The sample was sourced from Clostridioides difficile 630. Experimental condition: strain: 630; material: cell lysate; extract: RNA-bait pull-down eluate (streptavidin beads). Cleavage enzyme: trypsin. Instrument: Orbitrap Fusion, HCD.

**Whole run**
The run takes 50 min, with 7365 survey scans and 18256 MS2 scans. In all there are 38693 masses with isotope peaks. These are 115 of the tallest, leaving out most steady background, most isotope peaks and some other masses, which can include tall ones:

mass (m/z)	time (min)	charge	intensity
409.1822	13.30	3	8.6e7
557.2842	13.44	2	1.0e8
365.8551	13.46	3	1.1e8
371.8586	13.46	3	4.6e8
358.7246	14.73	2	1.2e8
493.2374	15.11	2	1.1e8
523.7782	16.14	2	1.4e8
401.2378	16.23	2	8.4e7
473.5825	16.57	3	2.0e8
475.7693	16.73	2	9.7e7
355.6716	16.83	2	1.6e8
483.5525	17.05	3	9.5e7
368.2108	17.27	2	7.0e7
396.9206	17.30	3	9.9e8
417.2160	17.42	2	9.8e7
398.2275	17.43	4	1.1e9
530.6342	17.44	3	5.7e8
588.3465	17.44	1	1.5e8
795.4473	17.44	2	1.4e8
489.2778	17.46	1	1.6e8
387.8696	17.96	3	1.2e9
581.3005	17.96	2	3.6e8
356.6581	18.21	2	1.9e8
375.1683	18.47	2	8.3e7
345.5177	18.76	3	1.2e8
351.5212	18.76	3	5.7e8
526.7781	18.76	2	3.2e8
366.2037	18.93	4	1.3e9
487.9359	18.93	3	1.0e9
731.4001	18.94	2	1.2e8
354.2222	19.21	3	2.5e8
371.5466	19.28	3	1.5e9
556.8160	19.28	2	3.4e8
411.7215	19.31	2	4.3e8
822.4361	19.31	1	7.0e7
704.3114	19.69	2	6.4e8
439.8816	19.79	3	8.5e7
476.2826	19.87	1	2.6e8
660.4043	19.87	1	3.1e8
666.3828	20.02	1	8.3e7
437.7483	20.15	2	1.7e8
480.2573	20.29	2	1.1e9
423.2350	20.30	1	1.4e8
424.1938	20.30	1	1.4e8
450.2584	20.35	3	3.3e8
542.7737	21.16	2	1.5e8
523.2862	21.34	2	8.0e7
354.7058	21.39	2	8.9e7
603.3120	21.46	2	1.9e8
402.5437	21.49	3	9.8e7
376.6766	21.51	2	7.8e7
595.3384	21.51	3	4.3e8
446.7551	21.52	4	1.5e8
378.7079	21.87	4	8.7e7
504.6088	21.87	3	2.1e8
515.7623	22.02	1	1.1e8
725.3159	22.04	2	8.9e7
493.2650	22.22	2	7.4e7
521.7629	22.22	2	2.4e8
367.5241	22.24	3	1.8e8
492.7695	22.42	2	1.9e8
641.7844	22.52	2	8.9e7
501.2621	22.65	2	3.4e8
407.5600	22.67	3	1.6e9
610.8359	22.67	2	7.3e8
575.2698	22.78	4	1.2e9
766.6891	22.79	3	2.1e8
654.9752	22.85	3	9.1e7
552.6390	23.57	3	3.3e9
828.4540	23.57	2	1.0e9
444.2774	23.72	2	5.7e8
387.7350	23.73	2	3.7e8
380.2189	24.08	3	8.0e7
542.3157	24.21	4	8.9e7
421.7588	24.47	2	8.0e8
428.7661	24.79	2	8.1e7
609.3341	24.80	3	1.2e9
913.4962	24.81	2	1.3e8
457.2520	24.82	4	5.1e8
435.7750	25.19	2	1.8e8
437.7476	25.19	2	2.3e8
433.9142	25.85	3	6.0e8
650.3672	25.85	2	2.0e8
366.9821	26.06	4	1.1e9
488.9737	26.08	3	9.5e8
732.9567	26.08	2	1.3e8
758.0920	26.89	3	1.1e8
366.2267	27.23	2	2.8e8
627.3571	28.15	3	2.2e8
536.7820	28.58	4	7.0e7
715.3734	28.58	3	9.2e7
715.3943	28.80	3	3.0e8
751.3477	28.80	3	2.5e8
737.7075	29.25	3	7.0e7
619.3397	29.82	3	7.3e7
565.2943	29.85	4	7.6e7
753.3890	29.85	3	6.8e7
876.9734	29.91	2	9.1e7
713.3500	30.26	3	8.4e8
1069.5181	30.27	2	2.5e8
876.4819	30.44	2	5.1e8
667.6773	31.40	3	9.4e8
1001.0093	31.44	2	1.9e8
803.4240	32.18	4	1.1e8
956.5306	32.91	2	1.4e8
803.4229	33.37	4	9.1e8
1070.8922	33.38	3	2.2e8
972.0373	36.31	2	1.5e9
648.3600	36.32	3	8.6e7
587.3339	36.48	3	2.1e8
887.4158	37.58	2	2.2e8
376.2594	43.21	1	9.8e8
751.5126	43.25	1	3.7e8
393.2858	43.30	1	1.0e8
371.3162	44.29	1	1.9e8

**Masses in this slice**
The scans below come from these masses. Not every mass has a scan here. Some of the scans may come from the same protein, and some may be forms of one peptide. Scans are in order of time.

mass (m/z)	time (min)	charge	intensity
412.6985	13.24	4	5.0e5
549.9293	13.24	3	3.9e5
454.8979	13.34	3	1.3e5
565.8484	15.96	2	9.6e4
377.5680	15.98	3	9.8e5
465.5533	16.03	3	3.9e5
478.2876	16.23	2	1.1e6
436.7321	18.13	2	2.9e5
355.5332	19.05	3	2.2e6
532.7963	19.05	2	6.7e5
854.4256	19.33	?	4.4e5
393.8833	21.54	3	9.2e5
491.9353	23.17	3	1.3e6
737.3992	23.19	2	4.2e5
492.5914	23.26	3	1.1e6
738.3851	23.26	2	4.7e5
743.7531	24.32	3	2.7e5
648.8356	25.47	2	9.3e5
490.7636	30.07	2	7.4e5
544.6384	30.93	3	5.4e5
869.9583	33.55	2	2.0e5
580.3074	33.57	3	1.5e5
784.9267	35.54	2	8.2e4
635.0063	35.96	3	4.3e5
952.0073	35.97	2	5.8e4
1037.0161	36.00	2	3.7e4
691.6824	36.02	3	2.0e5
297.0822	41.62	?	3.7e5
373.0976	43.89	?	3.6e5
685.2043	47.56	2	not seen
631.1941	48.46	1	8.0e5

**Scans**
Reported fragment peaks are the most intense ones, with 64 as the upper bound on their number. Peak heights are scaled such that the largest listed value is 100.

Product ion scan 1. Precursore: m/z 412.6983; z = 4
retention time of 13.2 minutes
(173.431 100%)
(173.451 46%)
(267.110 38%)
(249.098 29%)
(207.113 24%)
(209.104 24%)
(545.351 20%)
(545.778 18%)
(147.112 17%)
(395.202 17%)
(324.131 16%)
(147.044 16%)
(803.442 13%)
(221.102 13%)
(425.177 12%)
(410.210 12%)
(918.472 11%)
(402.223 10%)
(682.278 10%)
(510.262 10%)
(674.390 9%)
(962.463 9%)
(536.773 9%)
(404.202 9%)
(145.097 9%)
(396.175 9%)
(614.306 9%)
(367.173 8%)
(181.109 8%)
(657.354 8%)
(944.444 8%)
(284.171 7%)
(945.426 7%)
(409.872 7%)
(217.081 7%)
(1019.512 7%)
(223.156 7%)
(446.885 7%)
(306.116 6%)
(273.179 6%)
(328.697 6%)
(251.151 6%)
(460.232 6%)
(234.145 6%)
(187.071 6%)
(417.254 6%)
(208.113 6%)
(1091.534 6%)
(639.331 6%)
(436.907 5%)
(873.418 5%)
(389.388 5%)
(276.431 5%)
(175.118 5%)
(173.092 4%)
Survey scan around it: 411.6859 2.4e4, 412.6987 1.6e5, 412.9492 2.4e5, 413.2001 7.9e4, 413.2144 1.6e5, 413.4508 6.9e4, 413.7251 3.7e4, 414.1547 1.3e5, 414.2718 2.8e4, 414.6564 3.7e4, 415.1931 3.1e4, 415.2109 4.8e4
Assignments:
| m/z | ion |
|---|---|
| 147.112 | y1 +K |
| 545.351 | y4 +NRK |
| 273.179 | y4++ |
| 674.390 | y5 +E |
| 803.442 | y6 +E |
| 402.223 | y6++ |
| 918.472 | y7 +D |
| 1019.512 | y8 +T |
| 510.262 | y8++ |
| 545.778 | y9++ +A |
| 614.306 | y10++ +H |
| 409.872 | y10+++ |
| 328.697 | y5-H2O++ |
| 536.773 | y9-H2O++ |
| 207.113 | a2 |
| 324.131 | int. GEH |
| 425.177 | int. HATD |
| 208.113 | a2 M+1 |
Top hit: YAGEHATDEENRKK
Conf.: 0.99

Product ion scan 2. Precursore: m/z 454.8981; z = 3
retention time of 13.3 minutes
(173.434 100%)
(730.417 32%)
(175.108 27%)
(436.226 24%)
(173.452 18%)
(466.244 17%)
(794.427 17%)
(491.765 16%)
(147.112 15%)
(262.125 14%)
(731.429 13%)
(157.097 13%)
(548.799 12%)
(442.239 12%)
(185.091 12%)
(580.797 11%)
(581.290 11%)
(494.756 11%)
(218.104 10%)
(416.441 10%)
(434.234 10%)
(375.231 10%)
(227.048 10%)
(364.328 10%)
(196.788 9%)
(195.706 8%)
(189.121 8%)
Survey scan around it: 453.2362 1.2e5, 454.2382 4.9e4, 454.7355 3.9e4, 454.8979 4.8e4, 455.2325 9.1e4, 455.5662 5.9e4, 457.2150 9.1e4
Assignments:
| m/z | ion |
|---|---|
| 147.112 | y1 +K |
| 794.427 | y7 |
| 466.244 | y8++ +H |
| 494.756 | y9++ +G |
| 580.797 | y11++ +TA |
| 548.799 | y11-CH4SO++ |
| 185.091 | b2-H2O |
| 175.108 | a2 |
Top hit: TTTAGHGSM[Oxidation]SLRK
Conf.: 0.90

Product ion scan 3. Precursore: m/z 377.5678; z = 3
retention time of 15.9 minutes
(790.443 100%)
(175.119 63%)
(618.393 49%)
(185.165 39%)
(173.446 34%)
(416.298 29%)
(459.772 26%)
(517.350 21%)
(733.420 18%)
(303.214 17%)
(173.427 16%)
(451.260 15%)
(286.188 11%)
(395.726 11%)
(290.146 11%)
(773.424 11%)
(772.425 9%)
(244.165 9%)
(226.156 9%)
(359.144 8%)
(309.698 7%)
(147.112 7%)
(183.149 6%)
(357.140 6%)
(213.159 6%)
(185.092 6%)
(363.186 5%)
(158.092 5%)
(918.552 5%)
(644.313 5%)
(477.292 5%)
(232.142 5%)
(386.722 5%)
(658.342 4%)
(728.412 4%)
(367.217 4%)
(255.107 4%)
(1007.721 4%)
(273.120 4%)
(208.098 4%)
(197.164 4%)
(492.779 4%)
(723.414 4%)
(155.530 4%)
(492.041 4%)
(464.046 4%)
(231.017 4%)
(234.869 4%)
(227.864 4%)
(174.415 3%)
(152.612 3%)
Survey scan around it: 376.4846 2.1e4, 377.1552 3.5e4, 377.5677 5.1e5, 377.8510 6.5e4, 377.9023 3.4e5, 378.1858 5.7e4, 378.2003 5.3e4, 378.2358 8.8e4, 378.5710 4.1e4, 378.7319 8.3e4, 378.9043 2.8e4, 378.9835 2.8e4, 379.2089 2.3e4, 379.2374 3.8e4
Assignments:
| m/z | ion |
|---|---|
| 175.119 | y1 +R |
| 303.214 | y2 +K |
| 416.298 | y3 +L |
| 517.350 | y4 +T |
| 618.393 | y5 +T |
| 309.698 | y5++ |
| 733.420 | y6 +D |
| 367.217 | y6++ |
| 790.443 | y7 +G |
| 395.726 | y7++ |
| 459.772 | y8++ +K |
| 213.159 | b2 +VI |
| 158.092 | y1-NH3 |
| 286.188 | y2-NH3 |
| 772.425 | y7-H2O |
| 773.424 | y7-NH3 |
| 386.722 | y7-H2O++ |
| 451.260 | y8-NH3++ |
| 185.165 | a2 |
Top hit: VIKGDTTLKR
Conf.: 0.99

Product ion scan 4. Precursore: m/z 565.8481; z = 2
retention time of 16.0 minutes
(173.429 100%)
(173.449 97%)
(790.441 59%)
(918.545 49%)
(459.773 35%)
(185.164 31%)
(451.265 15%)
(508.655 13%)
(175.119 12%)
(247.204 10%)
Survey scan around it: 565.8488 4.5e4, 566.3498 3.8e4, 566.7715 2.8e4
Same neutral mass as scan 3, at another charge and at about the same time. The peaks in common include scan 3's y1, y7 and y8++.
Assignments:
| m/z | ion |
|---|---|
| 175.119 | y1 +R |
| 790.441 | y7 |
| 918.545 | y8 +K |
| 459.773 | y8++ |
| 451.265 | y8-NH3++ |
| 185.164 | a2 |
Top hit: VIKGDTTLKR
Conf.: 0.90

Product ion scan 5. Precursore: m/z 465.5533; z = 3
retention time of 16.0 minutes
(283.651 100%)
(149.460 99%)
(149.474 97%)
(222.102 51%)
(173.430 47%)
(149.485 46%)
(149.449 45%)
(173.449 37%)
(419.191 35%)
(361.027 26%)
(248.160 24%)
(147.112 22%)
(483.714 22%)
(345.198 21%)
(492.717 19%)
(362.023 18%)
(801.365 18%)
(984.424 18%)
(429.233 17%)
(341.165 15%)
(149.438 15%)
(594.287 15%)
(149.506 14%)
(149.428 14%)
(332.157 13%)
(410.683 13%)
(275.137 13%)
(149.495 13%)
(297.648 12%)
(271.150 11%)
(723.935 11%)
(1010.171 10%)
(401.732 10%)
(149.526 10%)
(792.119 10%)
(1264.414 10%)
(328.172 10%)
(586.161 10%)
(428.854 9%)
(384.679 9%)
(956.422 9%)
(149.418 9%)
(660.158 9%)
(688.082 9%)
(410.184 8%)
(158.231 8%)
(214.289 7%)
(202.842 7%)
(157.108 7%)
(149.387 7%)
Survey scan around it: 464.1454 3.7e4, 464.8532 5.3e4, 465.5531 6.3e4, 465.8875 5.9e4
Assignments:
| m/z | ion |
|---|---|
| 147.112 | y1 +K |
| 248.160 | y2 +T |
| 801.365 | y7 |
| 271.150 | b2 +RN |
| 594.287 | b4 +WH |
| 297.648 | b4++ |
| 341.165 | b5++ +S |
| 384.679 | b6++ +S |
| 984.424 | b8 +SE |
| 492.717 | b8++ |
| 332.157 | b5-H2O++ |
| 419.191 | b7-H2O++ |
| 483.714 | b8-H2O++ |
| 429.233 | a3 |
Top hit: RNWHSSSEYTK
Conf.: 0.99

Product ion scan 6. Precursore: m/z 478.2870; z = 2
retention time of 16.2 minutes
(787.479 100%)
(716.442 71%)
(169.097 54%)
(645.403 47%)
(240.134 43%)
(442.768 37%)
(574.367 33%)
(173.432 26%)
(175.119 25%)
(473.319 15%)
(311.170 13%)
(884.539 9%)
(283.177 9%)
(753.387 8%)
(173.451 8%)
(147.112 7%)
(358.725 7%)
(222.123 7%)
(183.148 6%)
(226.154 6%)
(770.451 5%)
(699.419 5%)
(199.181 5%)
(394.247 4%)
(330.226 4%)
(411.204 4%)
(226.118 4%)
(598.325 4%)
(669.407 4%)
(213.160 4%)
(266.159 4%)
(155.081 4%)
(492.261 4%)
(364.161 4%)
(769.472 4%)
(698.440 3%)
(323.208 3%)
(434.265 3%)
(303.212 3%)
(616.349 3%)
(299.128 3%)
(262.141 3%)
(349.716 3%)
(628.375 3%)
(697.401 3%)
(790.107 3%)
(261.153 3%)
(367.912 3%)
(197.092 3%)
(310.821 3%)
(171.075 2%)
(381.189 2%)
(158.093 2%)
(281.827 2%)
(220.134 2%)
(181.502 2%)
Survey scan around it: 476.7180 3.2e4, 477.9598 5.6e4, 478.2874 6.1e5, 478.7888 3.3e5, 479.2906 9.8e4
Assignments:
| m/z | ion |
|---|---|
| 175.119 | y1 +R |
| 303.212 | y2 +K |
| 473.319 | y4 +GI |
| 574.367 | y5 +T |
| 645.403 | y6 +A |
| 323.208 | y6++ |
| 716.442 | y7 +A |
| 358.725 | y7++ |
| 787.479 | y8 +A |
| 394.247 | y8++ |
| 884.539 | y9 +P |
| 442.768 | y9++ |
| 169.097 | b2 +AP |
| 240.134 | b3 +A |
| 311.170 | b4 +A |
| 158.093 | y1-NH3 |
| 628.375 | y6-NH3 |
| 699.419 | y7-NH3 |
| 349.716 | y7-H2O++ |
| 769.472 | y8-H2O |
| 770.451 | y8-NH3 |
| 222.123 | b3-H2O |
| 283.177 | a4 |
Top hit: APAAATGIKR
Conf.: 0.99

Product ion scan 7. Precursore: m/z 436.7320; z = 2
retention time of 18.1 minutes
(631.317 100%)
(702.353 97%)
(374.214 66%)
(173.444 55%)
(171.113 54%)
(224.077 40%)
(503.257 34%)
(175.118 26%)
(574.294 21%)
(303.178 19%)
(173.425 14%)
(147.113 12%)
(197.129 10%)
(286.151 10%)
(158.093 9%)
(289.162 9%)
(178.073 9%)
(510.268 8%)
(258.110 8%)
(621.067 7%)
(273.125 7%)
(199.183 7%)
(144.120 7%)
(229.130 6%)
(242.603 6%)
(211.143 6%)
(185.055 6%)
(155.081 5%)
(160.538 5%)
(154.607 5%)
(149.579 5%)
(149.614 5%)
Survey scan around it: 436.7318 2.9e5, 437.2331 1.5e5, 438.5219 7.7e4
Assignments:
| m/z | ion |
|---|---|
| 175.118 | y1 +R |
| 303.178 | y3 +GA |
| 374.214 | y4 +A |
| 503.257 | y5 +E |
| 574.294 | y6 +A |
| 631.317 | y7 +G |
| 702.353 | y8 +A |
| 171.113 | b2 +GL |
| 158.093 | y1-NH3 |
| 229.130 | y2-NH3 |
| 286.151 | y3-NH3 |
| 258.110 | int. GAE |
Top hit: GLAGAEAGAR
Conf.: 0.99

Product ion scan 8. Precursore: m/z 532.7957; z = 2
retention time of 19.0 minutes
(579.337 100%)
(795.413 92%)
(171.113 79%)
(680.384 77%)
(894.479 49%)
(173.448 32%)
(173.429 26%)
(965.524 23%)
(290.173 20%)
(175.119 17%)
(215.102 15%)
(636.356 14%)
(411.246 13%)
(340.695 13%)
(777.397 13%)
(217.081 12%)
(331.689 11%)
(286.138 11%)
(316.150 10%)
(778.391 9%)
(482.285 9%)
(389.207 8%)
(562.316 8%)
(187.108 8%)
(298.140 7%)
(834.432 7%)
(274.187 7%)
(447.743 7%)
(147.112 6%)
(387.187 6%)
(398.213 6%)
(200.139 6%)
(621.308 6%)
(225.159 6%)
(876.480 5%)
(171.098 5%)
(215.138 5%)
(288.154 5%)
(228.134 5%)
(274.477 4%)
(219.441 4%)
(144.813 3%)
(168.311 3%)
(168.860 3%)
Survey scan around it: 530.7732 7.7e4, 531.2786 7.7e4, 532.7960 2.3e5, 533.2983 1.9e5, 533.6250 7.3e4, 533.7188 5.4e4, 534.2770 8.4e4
Assignments:
| m/z | ion |
|---|---|
| 175.119 | y1 +R |
| 274.187 | y2 +V |
| 411.246 | y3 +H |
| 482.285 | y4 +A |
| 579.337 | y5 +P |
| 290.173 | y5++ |
| 680.384 | y6 +T |
| 340.695 | y6++ |
| 795.413 | y7 +D |
| 398.213 | y7++ |
| 894.479 | y8 +V |
| 447.743 | y8++ |
| 965.524 | y9 +A |
| 171.113 | b2 +VA |
| 331.689 | y6-H2O++ |
| 777.397 | y7-H2O |
| 778.391 | y7-NH3 |
| 389.207 | y7-H2O++ |
| 187.108 | int. VD-CO |
| 215.102 | int. VD |
| 217.081 | int. DT |
| 286.138 | int. AVD |
| 298.140 | int. VDT-H2O |
| 316.150 | int. VDT |
| 387.187 | int. AVDT |
Top hit: VAVDTPAHVR
Conf.: 0.99

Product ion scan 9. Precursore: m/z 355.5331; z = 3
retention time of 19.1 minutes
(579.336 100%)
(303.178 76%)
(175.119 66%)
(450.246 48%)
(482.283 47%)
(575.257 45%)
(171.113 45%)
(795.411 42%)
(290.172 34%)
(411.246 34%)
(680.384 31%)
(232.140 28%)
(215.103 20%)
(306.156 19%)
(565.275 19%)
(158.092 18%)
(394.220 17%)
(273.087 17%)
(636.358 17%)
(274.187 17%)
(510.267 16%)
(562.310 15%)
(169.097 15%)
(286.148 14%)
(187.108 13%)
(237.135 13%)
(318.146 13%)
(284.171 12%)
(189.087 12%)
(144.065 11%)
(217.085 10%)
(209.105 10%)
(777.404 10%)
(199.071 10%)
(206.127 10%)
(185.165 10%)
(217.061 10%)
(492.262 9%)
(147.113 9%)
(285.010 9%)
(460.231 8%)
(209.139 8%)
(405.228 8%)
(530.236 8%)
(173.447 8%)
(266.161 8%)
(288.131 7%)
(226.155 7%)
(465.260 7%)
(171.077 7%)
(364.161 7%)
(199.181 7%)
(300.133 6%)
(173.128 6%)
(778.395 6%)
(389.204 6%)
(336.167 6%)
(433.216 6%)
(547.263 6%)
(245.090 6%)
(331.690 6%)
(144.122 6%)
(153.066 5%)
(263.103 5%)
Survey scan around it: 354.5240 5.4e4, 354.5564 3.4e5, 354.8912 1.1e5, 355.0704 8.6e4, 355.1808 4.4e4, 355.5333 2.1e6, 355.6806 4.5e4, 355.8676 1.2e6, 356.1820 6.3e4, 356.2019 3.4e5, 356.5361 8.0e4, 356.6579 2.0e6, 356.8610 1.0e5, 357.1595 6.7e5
The same neutral mass as scan 8, in a different charge state and at about the same time. Shared peaks include scan 8's y1, y2, y3, y4, y5, y5++, y6 and y7.
Assignments:
| m/z | ion |
|---|---|
| 175.119 | y1 +R |
| 274.187 | y2 +V |
| 411.246 | y3 +H |
| 206.127 | y3++ |
| 482.283 | y4 +A |
| 579.336 | y5 +P |
| 290.172 | y5++ |
| 680.384 | y6 +T |
| 795.411 | y7 +D |
| 171.113 | b2 +VA |
| 158.092 | y1-NH3 |
| 394.220 | y3-NH3 |
| 465.260 | y4-NH3 |
| 562.310 | y5-NH3 |
| 331.690 | y6-H2O++ |
| 777.404 | y7-H2O |
| 389.204 | y7-H2O++ |
| 169.097 | int. PA |
| 187.108 | int. VD-CO |
| 209.105 | int. AH |
| 209.139 | int. HV-CO |
| 215.103 | int. VD |
| 237.135 | int. HV |
| 306.156 | int. PAH |
Top hit: VAVDTPAHVR
Conf.: 0.99

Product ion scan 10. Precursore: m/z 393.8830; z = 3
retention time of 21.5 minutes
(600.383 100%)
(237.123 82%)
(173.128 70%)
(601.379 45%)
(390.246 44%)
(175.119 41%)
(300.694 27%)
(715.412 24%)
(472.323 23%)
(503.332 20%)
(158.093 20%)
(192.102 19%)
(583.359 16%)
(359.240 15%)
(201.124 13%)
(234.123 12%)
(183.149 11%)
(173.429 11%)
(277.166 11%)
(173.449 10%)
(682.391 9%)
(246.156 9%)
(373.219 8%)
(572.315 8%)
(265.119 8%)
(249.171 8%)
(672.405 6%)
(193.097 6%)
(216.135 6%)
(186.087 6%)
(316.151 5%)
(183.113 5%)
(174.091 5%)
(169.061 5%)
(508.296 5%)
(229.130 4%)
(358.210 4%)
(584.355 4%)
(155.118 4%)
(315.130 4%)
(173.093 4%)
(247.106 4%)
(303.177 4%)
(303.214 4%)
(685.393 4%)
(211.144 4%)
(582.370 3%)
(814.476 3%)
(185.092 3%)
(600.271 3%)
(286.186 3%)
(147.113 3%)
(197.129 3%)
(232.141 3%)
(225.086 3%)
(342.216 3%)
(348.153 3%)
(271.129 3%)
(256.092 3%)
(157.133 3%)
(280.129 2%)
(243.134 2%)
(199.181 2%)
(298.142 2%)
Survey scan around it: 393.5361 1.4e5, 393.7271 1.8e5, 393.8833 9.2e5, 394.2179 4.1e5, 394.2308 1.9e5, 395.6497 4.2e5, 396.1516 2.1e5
Assignments:
| m/z | ion |
|---|---|
| 175.119 | y1 +R |
| 303.214 | y2 +K |
| 390.246 | y3 +S |
| 503.332 | y4 +I |
| 600.383 | y5 +P |
| 300.694 | y5++ |
| 715.412 | y6 +D |
| 358.210 | y6++ |
| 814.476 | y7 +V |
| 265.119 | b2 +TY |
| 158.093 | y1-NH3 |
| 286.186 | y2-NH3 |
| 373.219 | y3-NH3 |
| 582.370 | y5-H2O |
| 583.359 | y5-NH3 |
| 247.106 | b2-H2O |
| 348.153 | b3-H2O |
| 237.123 | a2 |
| 173.128 | int. TV-CO |
| 183.113 | int. TV-H2O |
| 183.149 | int. PI-CO |
| 201.124 | int. TV |
| 211.144 | int. PI |
| 216.135 | int. SK |
| 298.142 | int. TVD-H2O |
| 316.151 | int. TVD |
Top hit: TYTVDPISKR
Conf.: 0.99

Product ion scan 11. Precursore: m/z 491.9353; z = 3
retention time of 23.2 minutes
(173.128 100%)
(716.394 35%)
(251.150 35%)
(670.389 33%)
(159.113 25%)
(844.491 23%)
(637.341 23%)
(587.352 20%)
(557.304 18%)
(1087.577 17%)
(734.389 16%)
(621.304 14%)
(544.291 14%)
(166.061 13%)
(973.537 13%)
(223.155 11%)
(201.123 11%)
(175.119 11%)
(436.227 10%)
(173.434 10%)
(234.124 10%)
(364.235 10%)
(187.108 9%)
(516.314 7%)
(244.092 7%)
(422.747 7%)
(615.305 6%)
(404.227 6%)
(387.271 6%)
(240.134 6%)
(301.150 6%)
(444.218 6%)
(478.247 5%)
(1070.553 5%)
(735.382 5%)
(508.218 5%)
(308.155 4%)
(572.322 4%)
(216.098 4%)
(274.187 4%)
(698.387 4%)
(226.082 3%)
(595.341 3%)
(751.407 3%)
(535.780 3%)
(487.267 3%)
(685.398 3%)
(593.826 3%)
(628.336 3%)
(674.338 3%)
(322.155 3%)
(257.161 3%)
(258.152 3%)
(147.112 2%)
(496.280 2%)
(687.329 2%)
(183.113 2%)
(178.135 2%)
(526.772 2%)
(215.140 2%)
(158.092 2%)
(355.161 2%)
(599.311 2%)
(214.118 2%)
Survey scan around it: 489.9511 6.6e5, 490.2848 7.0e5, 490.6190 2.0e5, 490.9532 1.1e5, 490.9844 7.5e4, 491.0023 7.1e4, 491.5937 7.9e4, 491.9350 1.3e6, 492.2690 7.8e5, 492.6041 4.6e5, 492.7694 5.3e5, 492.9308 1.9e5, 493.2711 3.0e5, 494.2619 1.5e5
Assignments:
| m/z | ion |
|---|---|
| 175.119 | y1 +R |
| 274.187 | y2 +V |
| 387.271 | y3 +I |
| 516.314 | y4 +E |
| 587.352 | y5 +A |
| 716.394 | y6 +E |
| 844.491 | y7 +K |
| 422.747 | y7++ |
| 973.537 | y8 +E |
| 487.267 | y8++ |
| 1087.577 | y9 +N |
| 544.291 | y9++ |
| 593.826 | y10++ +V |
| 637.341 | y11++ +S |
| 201.123 | b2 +SI |
| 158.092 | y1-NH3 |
| 257.161 | y2-NH3 |
| 698.387 | y6-H2O |
| 1070.553 | y9-NH3 |
| 535.780 | y9-NH3++ |
| 628.336 | y11-H2O++ |
| 183.113 | b2-H2O |
| 173.128 | a2 |
| 159.113 | int. SV-CO |
| 187.108 | int. SV |
| 214.118 | int. VN |
| 216.098 | int. NE-CO |
| 226.082 | int. NE-H2O |
| 244.092 | int. NE |
| 301.150 | int. SVN |
Top hit: SISVNEKEAEIVR
Conf.: 0.99
Probable second peptide in the scan: IHILGEM[Oxidation]R/2 at m/z 492.77, with b2 251.150, y2 322.155, b3 364.235, y4 508.218, y5 621.304, y6 734.389

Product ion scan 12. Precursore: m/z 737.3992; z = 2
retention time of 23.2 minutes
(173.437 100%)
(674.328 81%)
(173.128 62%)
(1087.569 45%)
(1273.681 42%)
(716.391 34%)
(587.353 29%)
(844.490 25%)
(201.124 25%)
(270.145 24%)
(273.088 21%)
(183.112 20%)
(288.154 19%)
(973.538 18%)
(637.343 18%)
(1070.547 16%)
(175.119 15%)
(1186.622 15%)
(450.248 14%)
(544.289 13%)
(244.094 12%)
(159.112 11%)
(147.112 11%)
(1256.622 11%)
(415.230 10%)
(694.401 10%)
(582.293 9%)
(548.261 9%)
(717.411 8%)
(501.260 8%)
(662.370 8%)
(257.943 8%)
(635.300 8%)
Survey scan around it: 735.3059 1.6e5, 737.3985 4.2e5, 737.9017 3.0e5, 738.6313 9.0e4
Same neutral mass as scan 11, in a different charge state and at about the same time. The peaks in common include that scan's y1, y5, y6, y7, y8, y9, y9++ and y11++.
Assignments:
| m/z | ion |
|---|---|
| 175.119 | y1 +R |
| 587.353 | y5 |
| 716.391 | y6 +E |
| 844.490 | y7 +K |
| 973.538 | y8 +E |
| 1087.569 | y9 +N |
| 544.289 | y9++ |
| 1186.622 | y10 +V |
| 1273.681 | y11 +S |
| 637.343 | y11++ |
| 201.124 | b2 +SI |
| 288.154 | b3 +S |
| 501.260 | b5 +VN |
| 1070.547 | y9-NH3 |
| 183.112 | b2-H2O |
| 270.145 | b3-H2O |
| 173.128 | a2 |
| 244.094 | int. NE |
Top hit: SISVNEKEAEIVR
Conf.: 0.99

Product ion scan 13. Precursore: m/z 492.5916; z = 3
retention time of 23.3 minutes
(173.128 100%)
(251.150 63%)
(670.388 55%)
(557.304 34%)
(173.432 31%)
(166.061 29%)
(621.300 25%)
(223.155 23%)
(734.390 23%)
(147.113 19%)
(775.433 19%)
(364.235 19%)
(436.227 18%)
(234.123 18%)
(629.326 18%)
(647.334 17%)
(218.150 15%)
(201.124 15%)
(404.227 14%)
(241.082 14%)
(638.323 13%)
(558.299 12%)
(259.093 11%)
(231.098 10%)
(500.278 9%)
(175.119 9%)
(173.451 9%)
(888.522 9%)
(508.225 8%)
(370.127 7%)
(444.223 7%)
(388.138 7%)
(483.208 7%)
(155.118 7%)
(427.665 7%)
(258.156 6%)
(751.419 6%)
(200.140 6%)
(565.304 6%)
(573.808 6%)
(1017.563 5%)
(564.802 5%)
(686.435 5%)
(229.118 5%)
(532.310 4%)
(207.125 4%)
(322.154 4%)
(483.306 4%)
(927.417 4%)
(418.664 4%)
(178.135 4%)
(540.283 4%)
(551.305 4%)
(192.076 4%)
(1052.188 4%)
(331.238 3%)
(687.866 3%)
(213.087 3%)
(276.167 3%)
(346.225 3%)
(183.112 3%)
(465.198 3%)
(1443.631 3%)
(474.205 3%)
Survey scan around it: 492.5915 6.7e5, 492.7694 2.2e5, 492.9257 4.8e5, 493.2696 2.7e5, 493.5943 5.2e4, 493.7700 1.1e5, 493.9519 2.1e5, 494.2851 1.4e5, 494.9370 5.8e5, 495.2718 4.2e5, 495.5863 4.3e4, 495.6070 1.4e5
Assignments:
| m/z | ion |
|---|---|
| 147.113 | y1 +K |
| 218.150 | y2 +A |
| 331.238 | y3 +L |
| 532.310 | y5 +NS |
| 647.334 | y6 +D |
| 775.433 | y7 +K |
| 888.522 | y8 +L |
| 1017.563 | y9 +E |
| 573.808 | y10++ +E |
| 638.323 | y11++ +E |
| 687.866 | y12++ +V |
| 201.124 | b2 +TV |
| 200.140 | y2-H2O |
| 629.326 | y6-H2O |
| 500.278 | y9-H2O++ |
| 564.802 | y10-H2O++ |
| 183.112 | b2-H2O |
| 927.417 | b8-NH3 |
| 621.300 | b11-NH3++ |
| 173.128 | a2 |
| 370.127 | int. EEE-H2O |
| 388.138 | int. EEE |
| 565.304 | y10-H2O++ M+1 |
Top hit: TVEEELKDNSLAK
Conf.: 0.99

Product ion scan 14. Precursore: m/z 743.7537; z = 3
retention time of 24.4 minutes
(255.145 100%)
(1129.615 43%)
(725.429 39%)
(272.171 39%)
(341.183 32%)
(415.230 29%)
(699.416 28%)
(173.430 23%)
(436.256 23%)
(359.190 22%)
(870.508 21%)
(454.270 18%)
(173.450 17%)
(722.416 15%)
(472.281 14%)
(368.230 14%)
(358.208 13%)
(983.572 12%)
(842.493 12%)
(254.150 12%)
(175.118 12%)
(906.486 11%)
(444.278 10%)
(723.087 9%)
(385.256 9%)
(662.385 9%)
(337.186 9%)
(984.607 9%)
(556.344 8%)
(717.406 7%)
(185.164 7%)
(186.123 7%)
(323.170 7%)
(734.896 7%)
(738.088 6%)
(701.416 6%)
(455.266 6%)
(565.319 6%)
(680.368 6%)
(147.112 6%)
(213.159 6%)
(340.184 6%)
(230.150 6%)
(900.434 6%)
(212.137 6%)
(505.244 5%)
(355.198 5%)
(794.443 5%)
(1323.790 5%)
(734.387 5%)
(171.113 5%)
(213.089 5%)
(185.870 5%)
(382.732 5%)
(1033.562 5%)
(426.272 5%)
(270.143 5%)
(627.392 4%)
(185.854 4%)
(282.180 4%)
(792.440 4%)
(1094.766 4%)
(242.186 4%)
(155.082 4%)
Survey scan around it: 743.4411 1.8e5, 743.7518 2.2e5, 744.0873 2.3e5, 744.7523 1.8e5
Assignments: no ion series assigned
Top hit: unassigned

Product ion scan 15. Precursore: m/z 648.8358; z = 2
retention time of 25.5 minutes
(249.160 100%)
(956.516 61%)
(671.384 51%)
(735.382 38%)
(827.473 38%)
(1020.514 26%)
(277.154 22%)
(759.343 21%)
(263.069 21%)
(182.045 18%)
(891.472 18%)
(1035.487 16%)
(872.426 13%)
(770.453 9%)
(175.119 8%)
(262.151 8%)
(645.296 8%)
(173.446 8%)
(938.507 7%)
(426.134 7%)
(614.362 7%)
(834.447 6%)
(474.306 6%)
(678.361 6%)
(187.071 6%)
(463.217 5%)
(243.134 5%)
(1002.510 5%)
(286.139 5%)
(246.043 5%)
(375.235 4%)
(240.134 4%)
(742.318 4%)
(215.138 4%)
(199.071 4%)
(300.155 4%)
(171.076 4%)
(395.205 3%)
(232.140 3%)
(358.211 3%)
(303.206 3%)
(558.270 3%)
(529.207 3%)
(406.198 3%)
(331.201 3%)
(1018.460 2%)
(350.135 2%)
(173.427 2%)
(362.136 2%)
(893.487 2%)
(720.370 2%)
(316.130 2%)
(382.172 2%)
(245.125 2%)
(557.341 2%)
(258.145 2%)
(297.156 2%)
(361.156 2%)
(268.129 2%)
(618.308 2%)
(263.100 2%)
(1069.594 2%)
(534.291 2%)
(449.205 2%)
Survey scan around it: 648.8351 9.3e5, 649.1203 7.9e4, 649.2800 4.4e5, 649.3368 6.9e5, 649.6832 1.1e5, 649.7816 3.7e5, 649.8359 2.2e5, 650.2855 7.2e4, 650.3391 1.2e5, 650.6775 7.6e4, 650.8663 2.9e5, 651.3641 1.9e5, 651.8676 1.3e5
Assignments:
| m/z | ion |
|---|---|
| 175.119 | y1 +R |
| 262.151 | y2 +S |
| 375.235 | y3 +I |
| 474.306 | y4 +V |
| 678.361 | y6 +GM[Oxidation] |
| 735.382 | y7 +G |
| 834.447 | y8 +V |
| 891.472 | y9 +G |
| 1020.514 | y10 +E |
| 277.154 | b2 +YI |
| 406.198 | b3 +E |
| 463.217 | b4 +G |
| 245.125 | y2-NH3 |
| 358.211 | y3-NH3 |
| 557.341 | y5-CH4SO |
| 614.362 | y6-CH4SO |
| 671.384 | y7-CH4SO |
| 770.453 | y8-CH4SO |
| 827.473 | y9-CH4SO |
| 956.516 | y10-CH4SO |
| 1002.510 | y10-H2O |
| 1069.594 | y11-CH4SO |
| 249.160 | a2 |
| 187.071 | int. EG |
| 215.138 | int. IE-CO |
| 243.134 | int. IE |
| 268.129 | int. EGV-H2O |
| 286.139 | int. EGV |
| 300.155 | int. IEG |
| 361.156 | int. VGGM[Oxidation] |
Top hit: YIEGVGGM[Oxidation]VISR
Conf.: 0.99

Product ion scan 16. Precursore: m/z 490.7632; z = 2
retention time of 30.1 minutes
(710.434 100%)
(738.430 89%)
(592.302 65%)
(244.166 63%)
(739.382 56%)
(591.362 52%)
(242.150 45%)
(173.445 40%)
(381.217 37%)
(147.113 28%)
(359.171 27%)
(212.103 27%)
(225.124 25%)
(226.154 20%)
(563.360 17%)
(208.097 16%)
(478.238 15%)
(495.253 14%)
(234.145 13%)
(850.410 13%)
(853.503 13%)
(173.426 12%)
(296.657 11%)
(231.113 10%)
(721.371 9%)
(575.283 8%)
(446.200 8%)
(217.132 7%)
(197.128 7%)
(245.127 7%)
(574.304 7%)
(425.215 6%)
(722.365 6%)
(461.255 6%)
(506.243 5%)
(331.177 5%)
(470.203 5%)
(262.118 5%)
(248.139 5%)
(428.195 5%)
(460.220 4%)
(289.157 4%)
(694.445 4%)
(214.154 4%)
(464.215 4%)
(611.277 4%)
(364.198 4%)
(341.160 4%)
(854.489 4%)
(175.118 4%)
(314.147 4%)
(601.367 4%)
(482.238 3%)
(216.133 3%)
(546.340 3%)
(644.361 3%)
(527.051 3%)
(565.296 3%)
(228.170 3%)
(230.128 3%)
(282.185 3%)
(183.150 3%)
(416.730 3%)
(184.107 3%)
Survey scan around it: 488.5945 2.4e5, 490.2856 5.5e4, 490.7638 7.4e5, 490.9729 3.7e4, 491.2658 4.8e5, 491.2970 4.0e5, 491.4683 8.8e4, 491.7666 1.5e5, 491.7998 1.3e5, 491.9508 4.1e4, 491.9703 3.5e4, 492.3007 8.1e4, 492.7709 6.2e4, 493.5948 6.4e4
Assignments:
| m/z | ion |
|---|---|
| 147.113 | y1 +K |
| 234.145 | y2 +S |
| 381.217 | y3 +F |
| 495.253 | y4 +N |
| 592.302 | y5 +P |
| 296.657 | y5++ |
| 739.382 | y6 +F |
| 242.150 | b2 +LQ |
| 216.133 | y2-H2O |
| 478.238 | y4-NH3 |
| 574.304 | y5-H2O |
| 575.283 | y5-NH3 |
| 721.371 | y6-H2O |
| 850.410 | y7-NH3 |
| 425.215 | y7-H2O++ |
| 225.124 | b2-NH3 |
| 214.154 | a2 |
| 359.171 | int. FPN |
| 446.200 | int. PNFS |
| 506.243 | int. FPNF |
Top hit: LQFPNFSK
Conf.: 0.99

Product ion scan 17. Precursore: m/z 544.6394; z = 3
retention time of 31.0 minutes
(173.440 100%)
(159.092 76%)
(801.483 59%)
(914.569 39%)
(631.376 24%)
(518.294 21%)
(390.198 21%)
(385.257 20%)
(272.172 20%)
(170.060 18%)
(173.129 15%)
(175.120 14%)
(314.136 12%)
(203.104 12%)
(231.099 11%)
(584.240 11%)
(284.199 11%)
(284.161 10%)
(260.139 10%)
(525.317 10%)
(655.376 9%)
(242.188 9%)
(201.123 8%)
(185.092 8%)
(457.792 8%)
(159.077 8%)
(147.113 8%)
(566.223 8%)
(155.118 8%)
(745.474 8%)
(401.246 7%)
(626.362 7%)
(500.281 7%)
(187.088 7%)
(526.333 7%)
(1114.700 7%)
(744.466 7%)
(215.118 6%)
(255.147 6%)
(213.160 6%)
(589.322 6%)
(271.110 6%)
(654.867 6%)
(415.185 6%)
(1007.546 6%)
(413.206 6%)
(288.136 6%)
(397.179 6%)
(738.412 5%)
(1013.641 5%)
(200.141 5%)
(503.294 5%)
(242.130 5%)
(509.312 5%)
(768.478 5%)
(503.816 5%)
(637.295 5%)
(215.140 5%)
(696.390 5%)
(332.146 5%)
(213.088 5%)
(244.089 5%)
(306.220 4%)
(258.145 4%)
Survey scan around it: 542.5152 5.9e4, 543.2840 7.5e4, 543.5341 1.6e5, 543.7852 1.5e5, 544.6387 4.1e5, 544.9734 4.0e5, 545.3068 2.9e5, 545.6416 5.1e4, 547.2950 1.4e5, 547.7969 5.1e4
Assignments:
| m/z | ion |
|---|---|
| 147.113 | y1 +K |
| 390.198 | y3 +NE |
| 518.294 | y4 +K |
| 631.376 | y5 +I |
| 744.466 | y6 +I |
| 801.483 | y7 +G |
| 401.246 | y7++ |
| 914.569 | y8 +L |
| 457.792 | y8++ |
| 1013.641 | y9 +V |
| 1114.700 | y10 +T |
| 288.136 | b2 +WT |
| 258.145 | y2-H2O |
| 187.088 | y3-NH3++ |
| 500.281 | y4-H2O |
| 260.139 | a2 |
| 173.129 | int. TV-CO |
| 185.092 | int. TT-H2O |
| 201.123 | int. TV |
| 203.104 | int. TT |
| 213.088 | int. TE-H2O |
| 213.160 | int. VL |
| 231.099 | int. TE |
| 242.188 | int. IK |
| 284.199 | int. LGI |
| 314.136 | int. TET-H2O |
| 332.146 | int. TET |
| 159.092 | imm. W |
Top hit: WTETTVLGIIKNEK
Conf.: 0.99

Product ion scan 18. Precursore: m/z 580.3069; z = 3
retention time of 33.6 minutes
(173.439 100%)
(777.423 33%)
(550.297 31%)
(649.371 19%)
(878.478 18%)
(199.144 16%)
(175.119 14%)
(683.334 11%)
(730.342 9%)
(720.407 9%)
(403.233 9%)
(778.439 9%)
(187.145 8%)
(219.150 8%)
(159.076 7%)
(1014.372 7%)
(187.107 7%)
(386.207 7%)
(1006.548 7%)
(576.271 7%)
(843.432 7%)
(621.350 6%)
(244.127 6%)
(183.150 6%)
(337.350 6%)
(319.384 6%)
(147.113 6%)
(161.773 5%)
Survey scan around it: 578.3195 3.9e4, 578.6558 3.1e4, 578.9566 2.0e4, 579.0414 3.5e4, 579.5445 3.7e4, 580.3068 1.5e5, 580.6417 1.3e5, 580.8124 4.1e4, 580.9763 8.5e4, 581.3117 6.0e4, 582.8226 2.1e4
Assignments:
| m/z | ion |
|---|---|
| 175.119 | y1 +R |
| 403.233 | y3 +VE |
| 550.297 | y4 +F |
| 649.371 | y5 +V |
| 720.407 | y6 +A |
| 777.423 | y7 +G |
| 878.478 | y8 +T |
| 187.107 | b2 +VS |
| 576.271 | b5 +EM[Oxidation]L |
| 386.207 | y3-NH3 |
| 730.342 | b7-H2O |
| 843.432 | b8-H2O |
| 159.076 | int. TG |
Top hit: VSEM[Oxidation]LATLTGAVFVER
Conf.: 0.99

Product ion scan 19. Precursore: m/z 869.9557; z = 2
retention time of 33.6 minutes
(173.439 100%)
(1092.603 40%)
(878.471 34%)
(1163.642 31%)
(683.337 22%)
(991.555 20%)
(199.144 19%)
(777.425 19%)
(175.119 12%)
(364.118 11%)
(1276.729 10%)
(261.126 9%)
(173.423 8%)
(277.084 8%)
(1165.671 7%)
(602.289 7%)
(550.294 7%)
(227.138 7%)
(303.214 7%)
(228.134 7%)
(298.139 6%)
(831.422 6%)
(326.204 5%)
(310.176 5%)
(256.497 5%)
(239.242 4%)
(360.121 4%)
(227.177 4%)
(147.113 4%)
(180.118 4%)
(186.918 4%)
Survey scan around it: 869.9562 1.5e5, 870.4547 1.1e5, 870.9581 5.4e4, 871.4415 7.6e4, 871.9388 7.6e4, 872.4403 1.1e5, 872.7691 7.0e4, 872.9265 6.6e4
The same neutral mass as scan 18, in a different charge state and at about the same time. The peaks in common include scan 18's y1, y4, y7 and y8.
Assignments:
| m/z | ion |
|---|---|
| 175.119 | y1 +R |
| 550.294 | y4 +FVE |
| 777.425 | y7 +GAV |
| 878.471 | y8 +T |
| 991.555 | y9 +L |
| 1092.603 | y10 +T |
| 1163.642 | y11 +A |
| 1276.729 | y12 +L |
| 298.139 | b3-H2O |
| 228.134 | int. GAV |
| 261.126 | int. M[Oxidation]L |
| 277.084 | int. EM[Oxidation] |
| 364.118 | int. SEM[Oxidation] |
Top hit: VSEM[Oxidation]LATLTGAVFVER
Conf.: 0.99

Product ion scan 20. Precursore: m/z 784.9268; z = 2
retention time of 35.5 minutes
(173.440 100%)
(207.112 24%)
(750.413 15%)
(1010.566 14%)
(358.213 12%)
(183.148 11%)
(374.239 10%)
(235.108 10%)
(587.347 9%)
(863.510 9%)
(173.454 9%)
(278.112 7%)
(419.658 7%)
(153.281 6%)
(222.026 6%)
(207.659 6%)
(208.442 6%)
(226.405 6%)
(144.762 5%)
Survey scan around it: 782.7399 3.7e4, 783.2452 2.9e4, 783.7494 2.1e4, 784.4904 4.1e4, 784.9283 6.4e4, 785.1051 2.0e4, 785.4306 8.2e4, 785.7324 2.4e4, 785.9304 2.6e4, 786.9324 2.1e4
Assignments:
| m/z | ion |
|---|---|
| 374.239 | y4 |
| 587.347 | y7 +GGV |
| 750.413 | y8 +Y |
| 863.510 | y9 +L |
| 1010.566 | y10 +F |
| 235.108 | b2 +AY |
| 207.112 | a2 |
| 278.112 | int. YGG |
| 358.213 | int. PLF |
Top hit: AYNPLFLYGGVGLGK
Conf.: 0.90

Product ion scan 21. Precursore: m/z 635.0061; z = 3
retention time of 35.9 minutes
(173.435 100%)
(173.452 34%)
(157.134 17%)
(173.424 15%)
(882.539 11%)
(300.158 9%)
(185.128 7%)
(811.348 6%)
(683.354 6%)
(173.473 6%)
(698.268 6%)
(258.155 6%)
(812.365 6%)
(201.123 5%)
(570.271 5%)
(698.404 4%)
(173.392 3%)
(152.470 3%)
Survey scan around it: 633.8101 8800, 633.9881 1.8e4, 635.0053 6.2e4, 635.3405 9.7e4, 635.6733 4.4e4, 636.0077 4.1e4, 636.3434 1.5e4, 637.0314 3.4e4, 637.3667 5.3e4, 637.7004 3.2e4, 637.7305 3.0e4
Assignments:
| m/z | ion |
|---|---|
| 698.268 | y5 |
| 811.348 | y6 +L |
| 185.128 | b2 +AL |
| 300.158 | b3 +D |
| 882.539 | b8 |
| 157.134 | a2 |
Top hit: ALDILKLDPLLNM[Oxidation]DM[Oxidation]R
Conf.: 0.90

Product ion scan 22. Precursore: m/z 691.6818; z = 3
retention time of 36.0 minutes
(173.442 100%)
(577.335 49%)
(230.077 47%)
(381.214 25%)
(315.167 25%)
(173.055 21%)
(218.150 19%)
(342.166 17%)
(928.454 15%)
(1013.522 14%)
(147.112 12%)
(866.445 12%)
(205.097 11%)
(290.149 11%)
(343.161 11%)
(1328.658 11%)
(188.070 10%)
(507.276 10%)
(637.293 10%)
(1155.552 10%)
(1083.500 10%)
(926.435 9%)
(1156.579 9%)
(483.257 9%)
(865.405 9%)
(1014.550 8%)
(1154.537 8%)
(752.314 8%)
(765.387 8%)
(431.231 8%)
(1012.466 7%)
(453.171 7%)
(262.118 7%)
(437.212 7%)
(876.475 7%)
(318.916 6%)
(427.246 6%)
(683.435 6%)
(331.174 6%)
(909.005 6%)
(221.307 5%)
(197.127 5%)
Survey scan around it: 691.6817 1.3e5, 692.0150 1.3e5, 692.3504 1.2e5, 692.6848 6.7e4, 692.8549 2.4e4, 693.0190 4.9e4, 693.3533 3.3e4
Assignments:
| m/z | ion |
|---|---|
| 147.112 | y1 +K |
| 218.150 | y2 +A |
| 381.214 | y3 +Y |
| 577.335 | y5 +PV |
| 876.475 | y8 +ALD |
| 507.276 | y9++ +H |
| 1328.658 | y12 +DAE |
| 173.055 | b2 +DG |
| 230.077 | b3 +G |
| 343.161 | b4 +I |
| 928.454 | b18++ |
| 315.167 | a4 |
| 197.127 | int. PV |
| 290.149 | int. AAF |
| 431.231 | int. PVYA |
| 437.212 | int. HALD |
| 453.171 | int. DAEH |
Top hit: DGGIAAFIDAEHALDPVYAK
Conf.: 0.99

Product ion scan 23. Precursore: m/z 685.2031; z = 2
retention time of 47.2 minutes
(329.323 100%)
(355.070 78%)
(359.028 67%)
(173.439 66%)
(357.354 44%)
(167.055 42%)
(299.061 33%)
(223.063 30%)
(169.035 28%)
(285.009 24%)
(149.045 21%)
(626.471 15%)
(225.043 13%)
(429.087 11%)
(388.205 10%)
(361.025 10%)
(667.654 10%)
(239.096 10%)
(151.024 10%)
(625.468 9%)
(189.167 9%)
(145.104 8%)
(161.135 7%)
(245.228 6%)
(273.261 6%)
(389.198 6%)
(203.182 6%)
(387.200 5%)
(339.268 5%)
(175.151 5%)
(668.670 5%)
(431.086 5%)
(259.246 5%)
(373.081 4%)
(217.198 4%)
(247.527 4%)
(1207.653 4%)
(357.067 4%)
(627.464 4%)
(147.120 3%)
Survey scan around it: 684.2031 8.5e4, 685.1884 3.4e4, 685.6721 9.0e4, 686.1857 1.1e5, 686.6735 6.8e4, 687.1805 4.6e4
Assignments: no ion series assigned
Top hit: no reliable match

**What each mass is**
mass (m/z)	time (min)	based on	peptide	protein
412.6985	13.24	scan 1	YAGEHATDEENRKK	rph
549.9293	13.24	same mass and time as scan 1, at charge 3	YAGEHATDEENRKK	rph
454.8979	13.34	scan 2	TTTAGHGSM[Oxidation]SLRK	Penicillin-binding protein 1A (Q189X7)
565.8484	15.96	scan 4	VIKGDTTLKR	Recombinase Tn1549-like, CTn2-Orf34 (Q188M4)
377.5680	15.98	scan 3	VIKGDTTLKR	Recombinase Tn1549-like, CTn2-Orf34 (Q188M4)
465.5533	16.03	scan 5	RNWHSSSEYTK	Recombinase Tn1549-like, CTn2-Orf34 (Q188M4)
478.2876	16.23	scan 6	APAAATGIKR	Ferredoxin/flavodoxin oxidoreductase,beta subunit (Q18CK7)
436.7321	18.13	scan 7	GLAGAEAGAR	Penicillin-binding protein 1A (Q189X7)
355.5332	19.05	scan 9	VAVDTPAHVR	Ferredoxin/flavodoxin oxidoreductase,beta subunit (Q18CK7)
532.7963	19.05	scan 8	VAVDTPAHVR	Ferredoxin/flavodoxin oxidoreductase,beta subunit (Q18CK7)
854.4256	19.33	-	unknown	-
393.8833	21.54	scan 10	TYTVDPISKR	Recombinase Tn1549-like, CTn2-Orf34 (Q188M4)
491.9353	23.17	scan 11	SISVNEKEAEIVR	Recombinase Tn1549-like, CTn2-Orf34 (Q188M4)
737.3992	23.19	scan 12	SISVNEKEAEIVR	Recombinase Tn1549-like, CTn2-Orf34 (Q188M4)
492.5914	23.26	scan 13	TVEEELKDNSLAK	Recombinase Tn1549-like, CTn2-Orf34 (Q188M4)
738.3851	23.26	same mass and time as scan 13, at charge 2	TVEEELKDNSLAK	Recombinase Tn1549-like, CTn2-Orf34 (Q188M4)
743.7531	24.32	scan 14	unknown	-
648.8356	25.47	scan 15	YIEGVGGM[Oxidation]VISR	Recombinase Tn1549-like, CTn2-Orf34 (Q188M4)
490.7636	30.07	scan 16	LQFPNFSK	cobT
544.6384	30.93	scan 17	WTETTVLGIIKNEK	Recombinase Tn1549-like, CTn2-Orf34 (Q188M4)
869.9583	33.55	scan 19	VSEM[Oxidation]LATLTGAVFVER	Ferredoxin/flavodoxin oxidoreductase,beta subunit (Q18CK7)
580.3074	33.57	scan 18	VSEM[Oxidation]LATLTGAVFVER	Ferredoxin/flavodoxin oxidoreductase,beta subunit (Q18CK7)
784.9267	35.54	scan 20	AYNPLFLYGGVGLGK	dnaA
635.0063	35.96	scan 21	ALDILKLDPLLNM[Oxidation]DM[Oxidation]R	cobT
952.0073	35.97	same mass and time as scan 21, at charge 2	ALDILKLDPLLNM[Oxidation]DM[Oxidation]R	cobT
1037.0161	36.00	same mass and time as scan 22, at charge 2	DGGIAAFIDAEHALDPVYAK	recA
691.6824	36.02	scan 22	DGGIAAFIDAEHALDPVYAK	recA
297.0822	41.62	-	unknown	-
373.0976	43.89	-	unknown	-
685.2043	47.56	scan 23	unknown	-
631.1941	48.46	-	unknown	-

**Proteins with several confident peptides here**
- Scans 2 and 7: 2 peptides of Penicillin-binding protein 1A (CD630_07810, Q189X7). These scans cover residues 221-230 and 529-541 of its 897 residues.
- Scans 3, 4, 5, 10, 11, 12, 13, 15 and 17: 7 peptides of Recombinase Tn1549-like, CTn2-Orf34 (CD630_04360, Q188M4). These scans cover residues 7-16, 195-207, 213-224, 240-253, 263-272, 347-357 and 409-421 of its 588 residues.
- Scans 6, 8, 9, 18 and 19: 3 peptides of Ferredoxin/flavodoxin oxidoreductase,beta subunit (CD630_01170, Q18CK7). These scans cover residues 72-81 and 160-185 of its 250 residues.
- Scans 16 and 21: 2 peptides of Nicotinate-nucleotide--dimethylbenzimidazole phosphoribosyltransferase (cobT, Q180T6). These scans cover residues 86-93 and 299-314 of its 348 residues.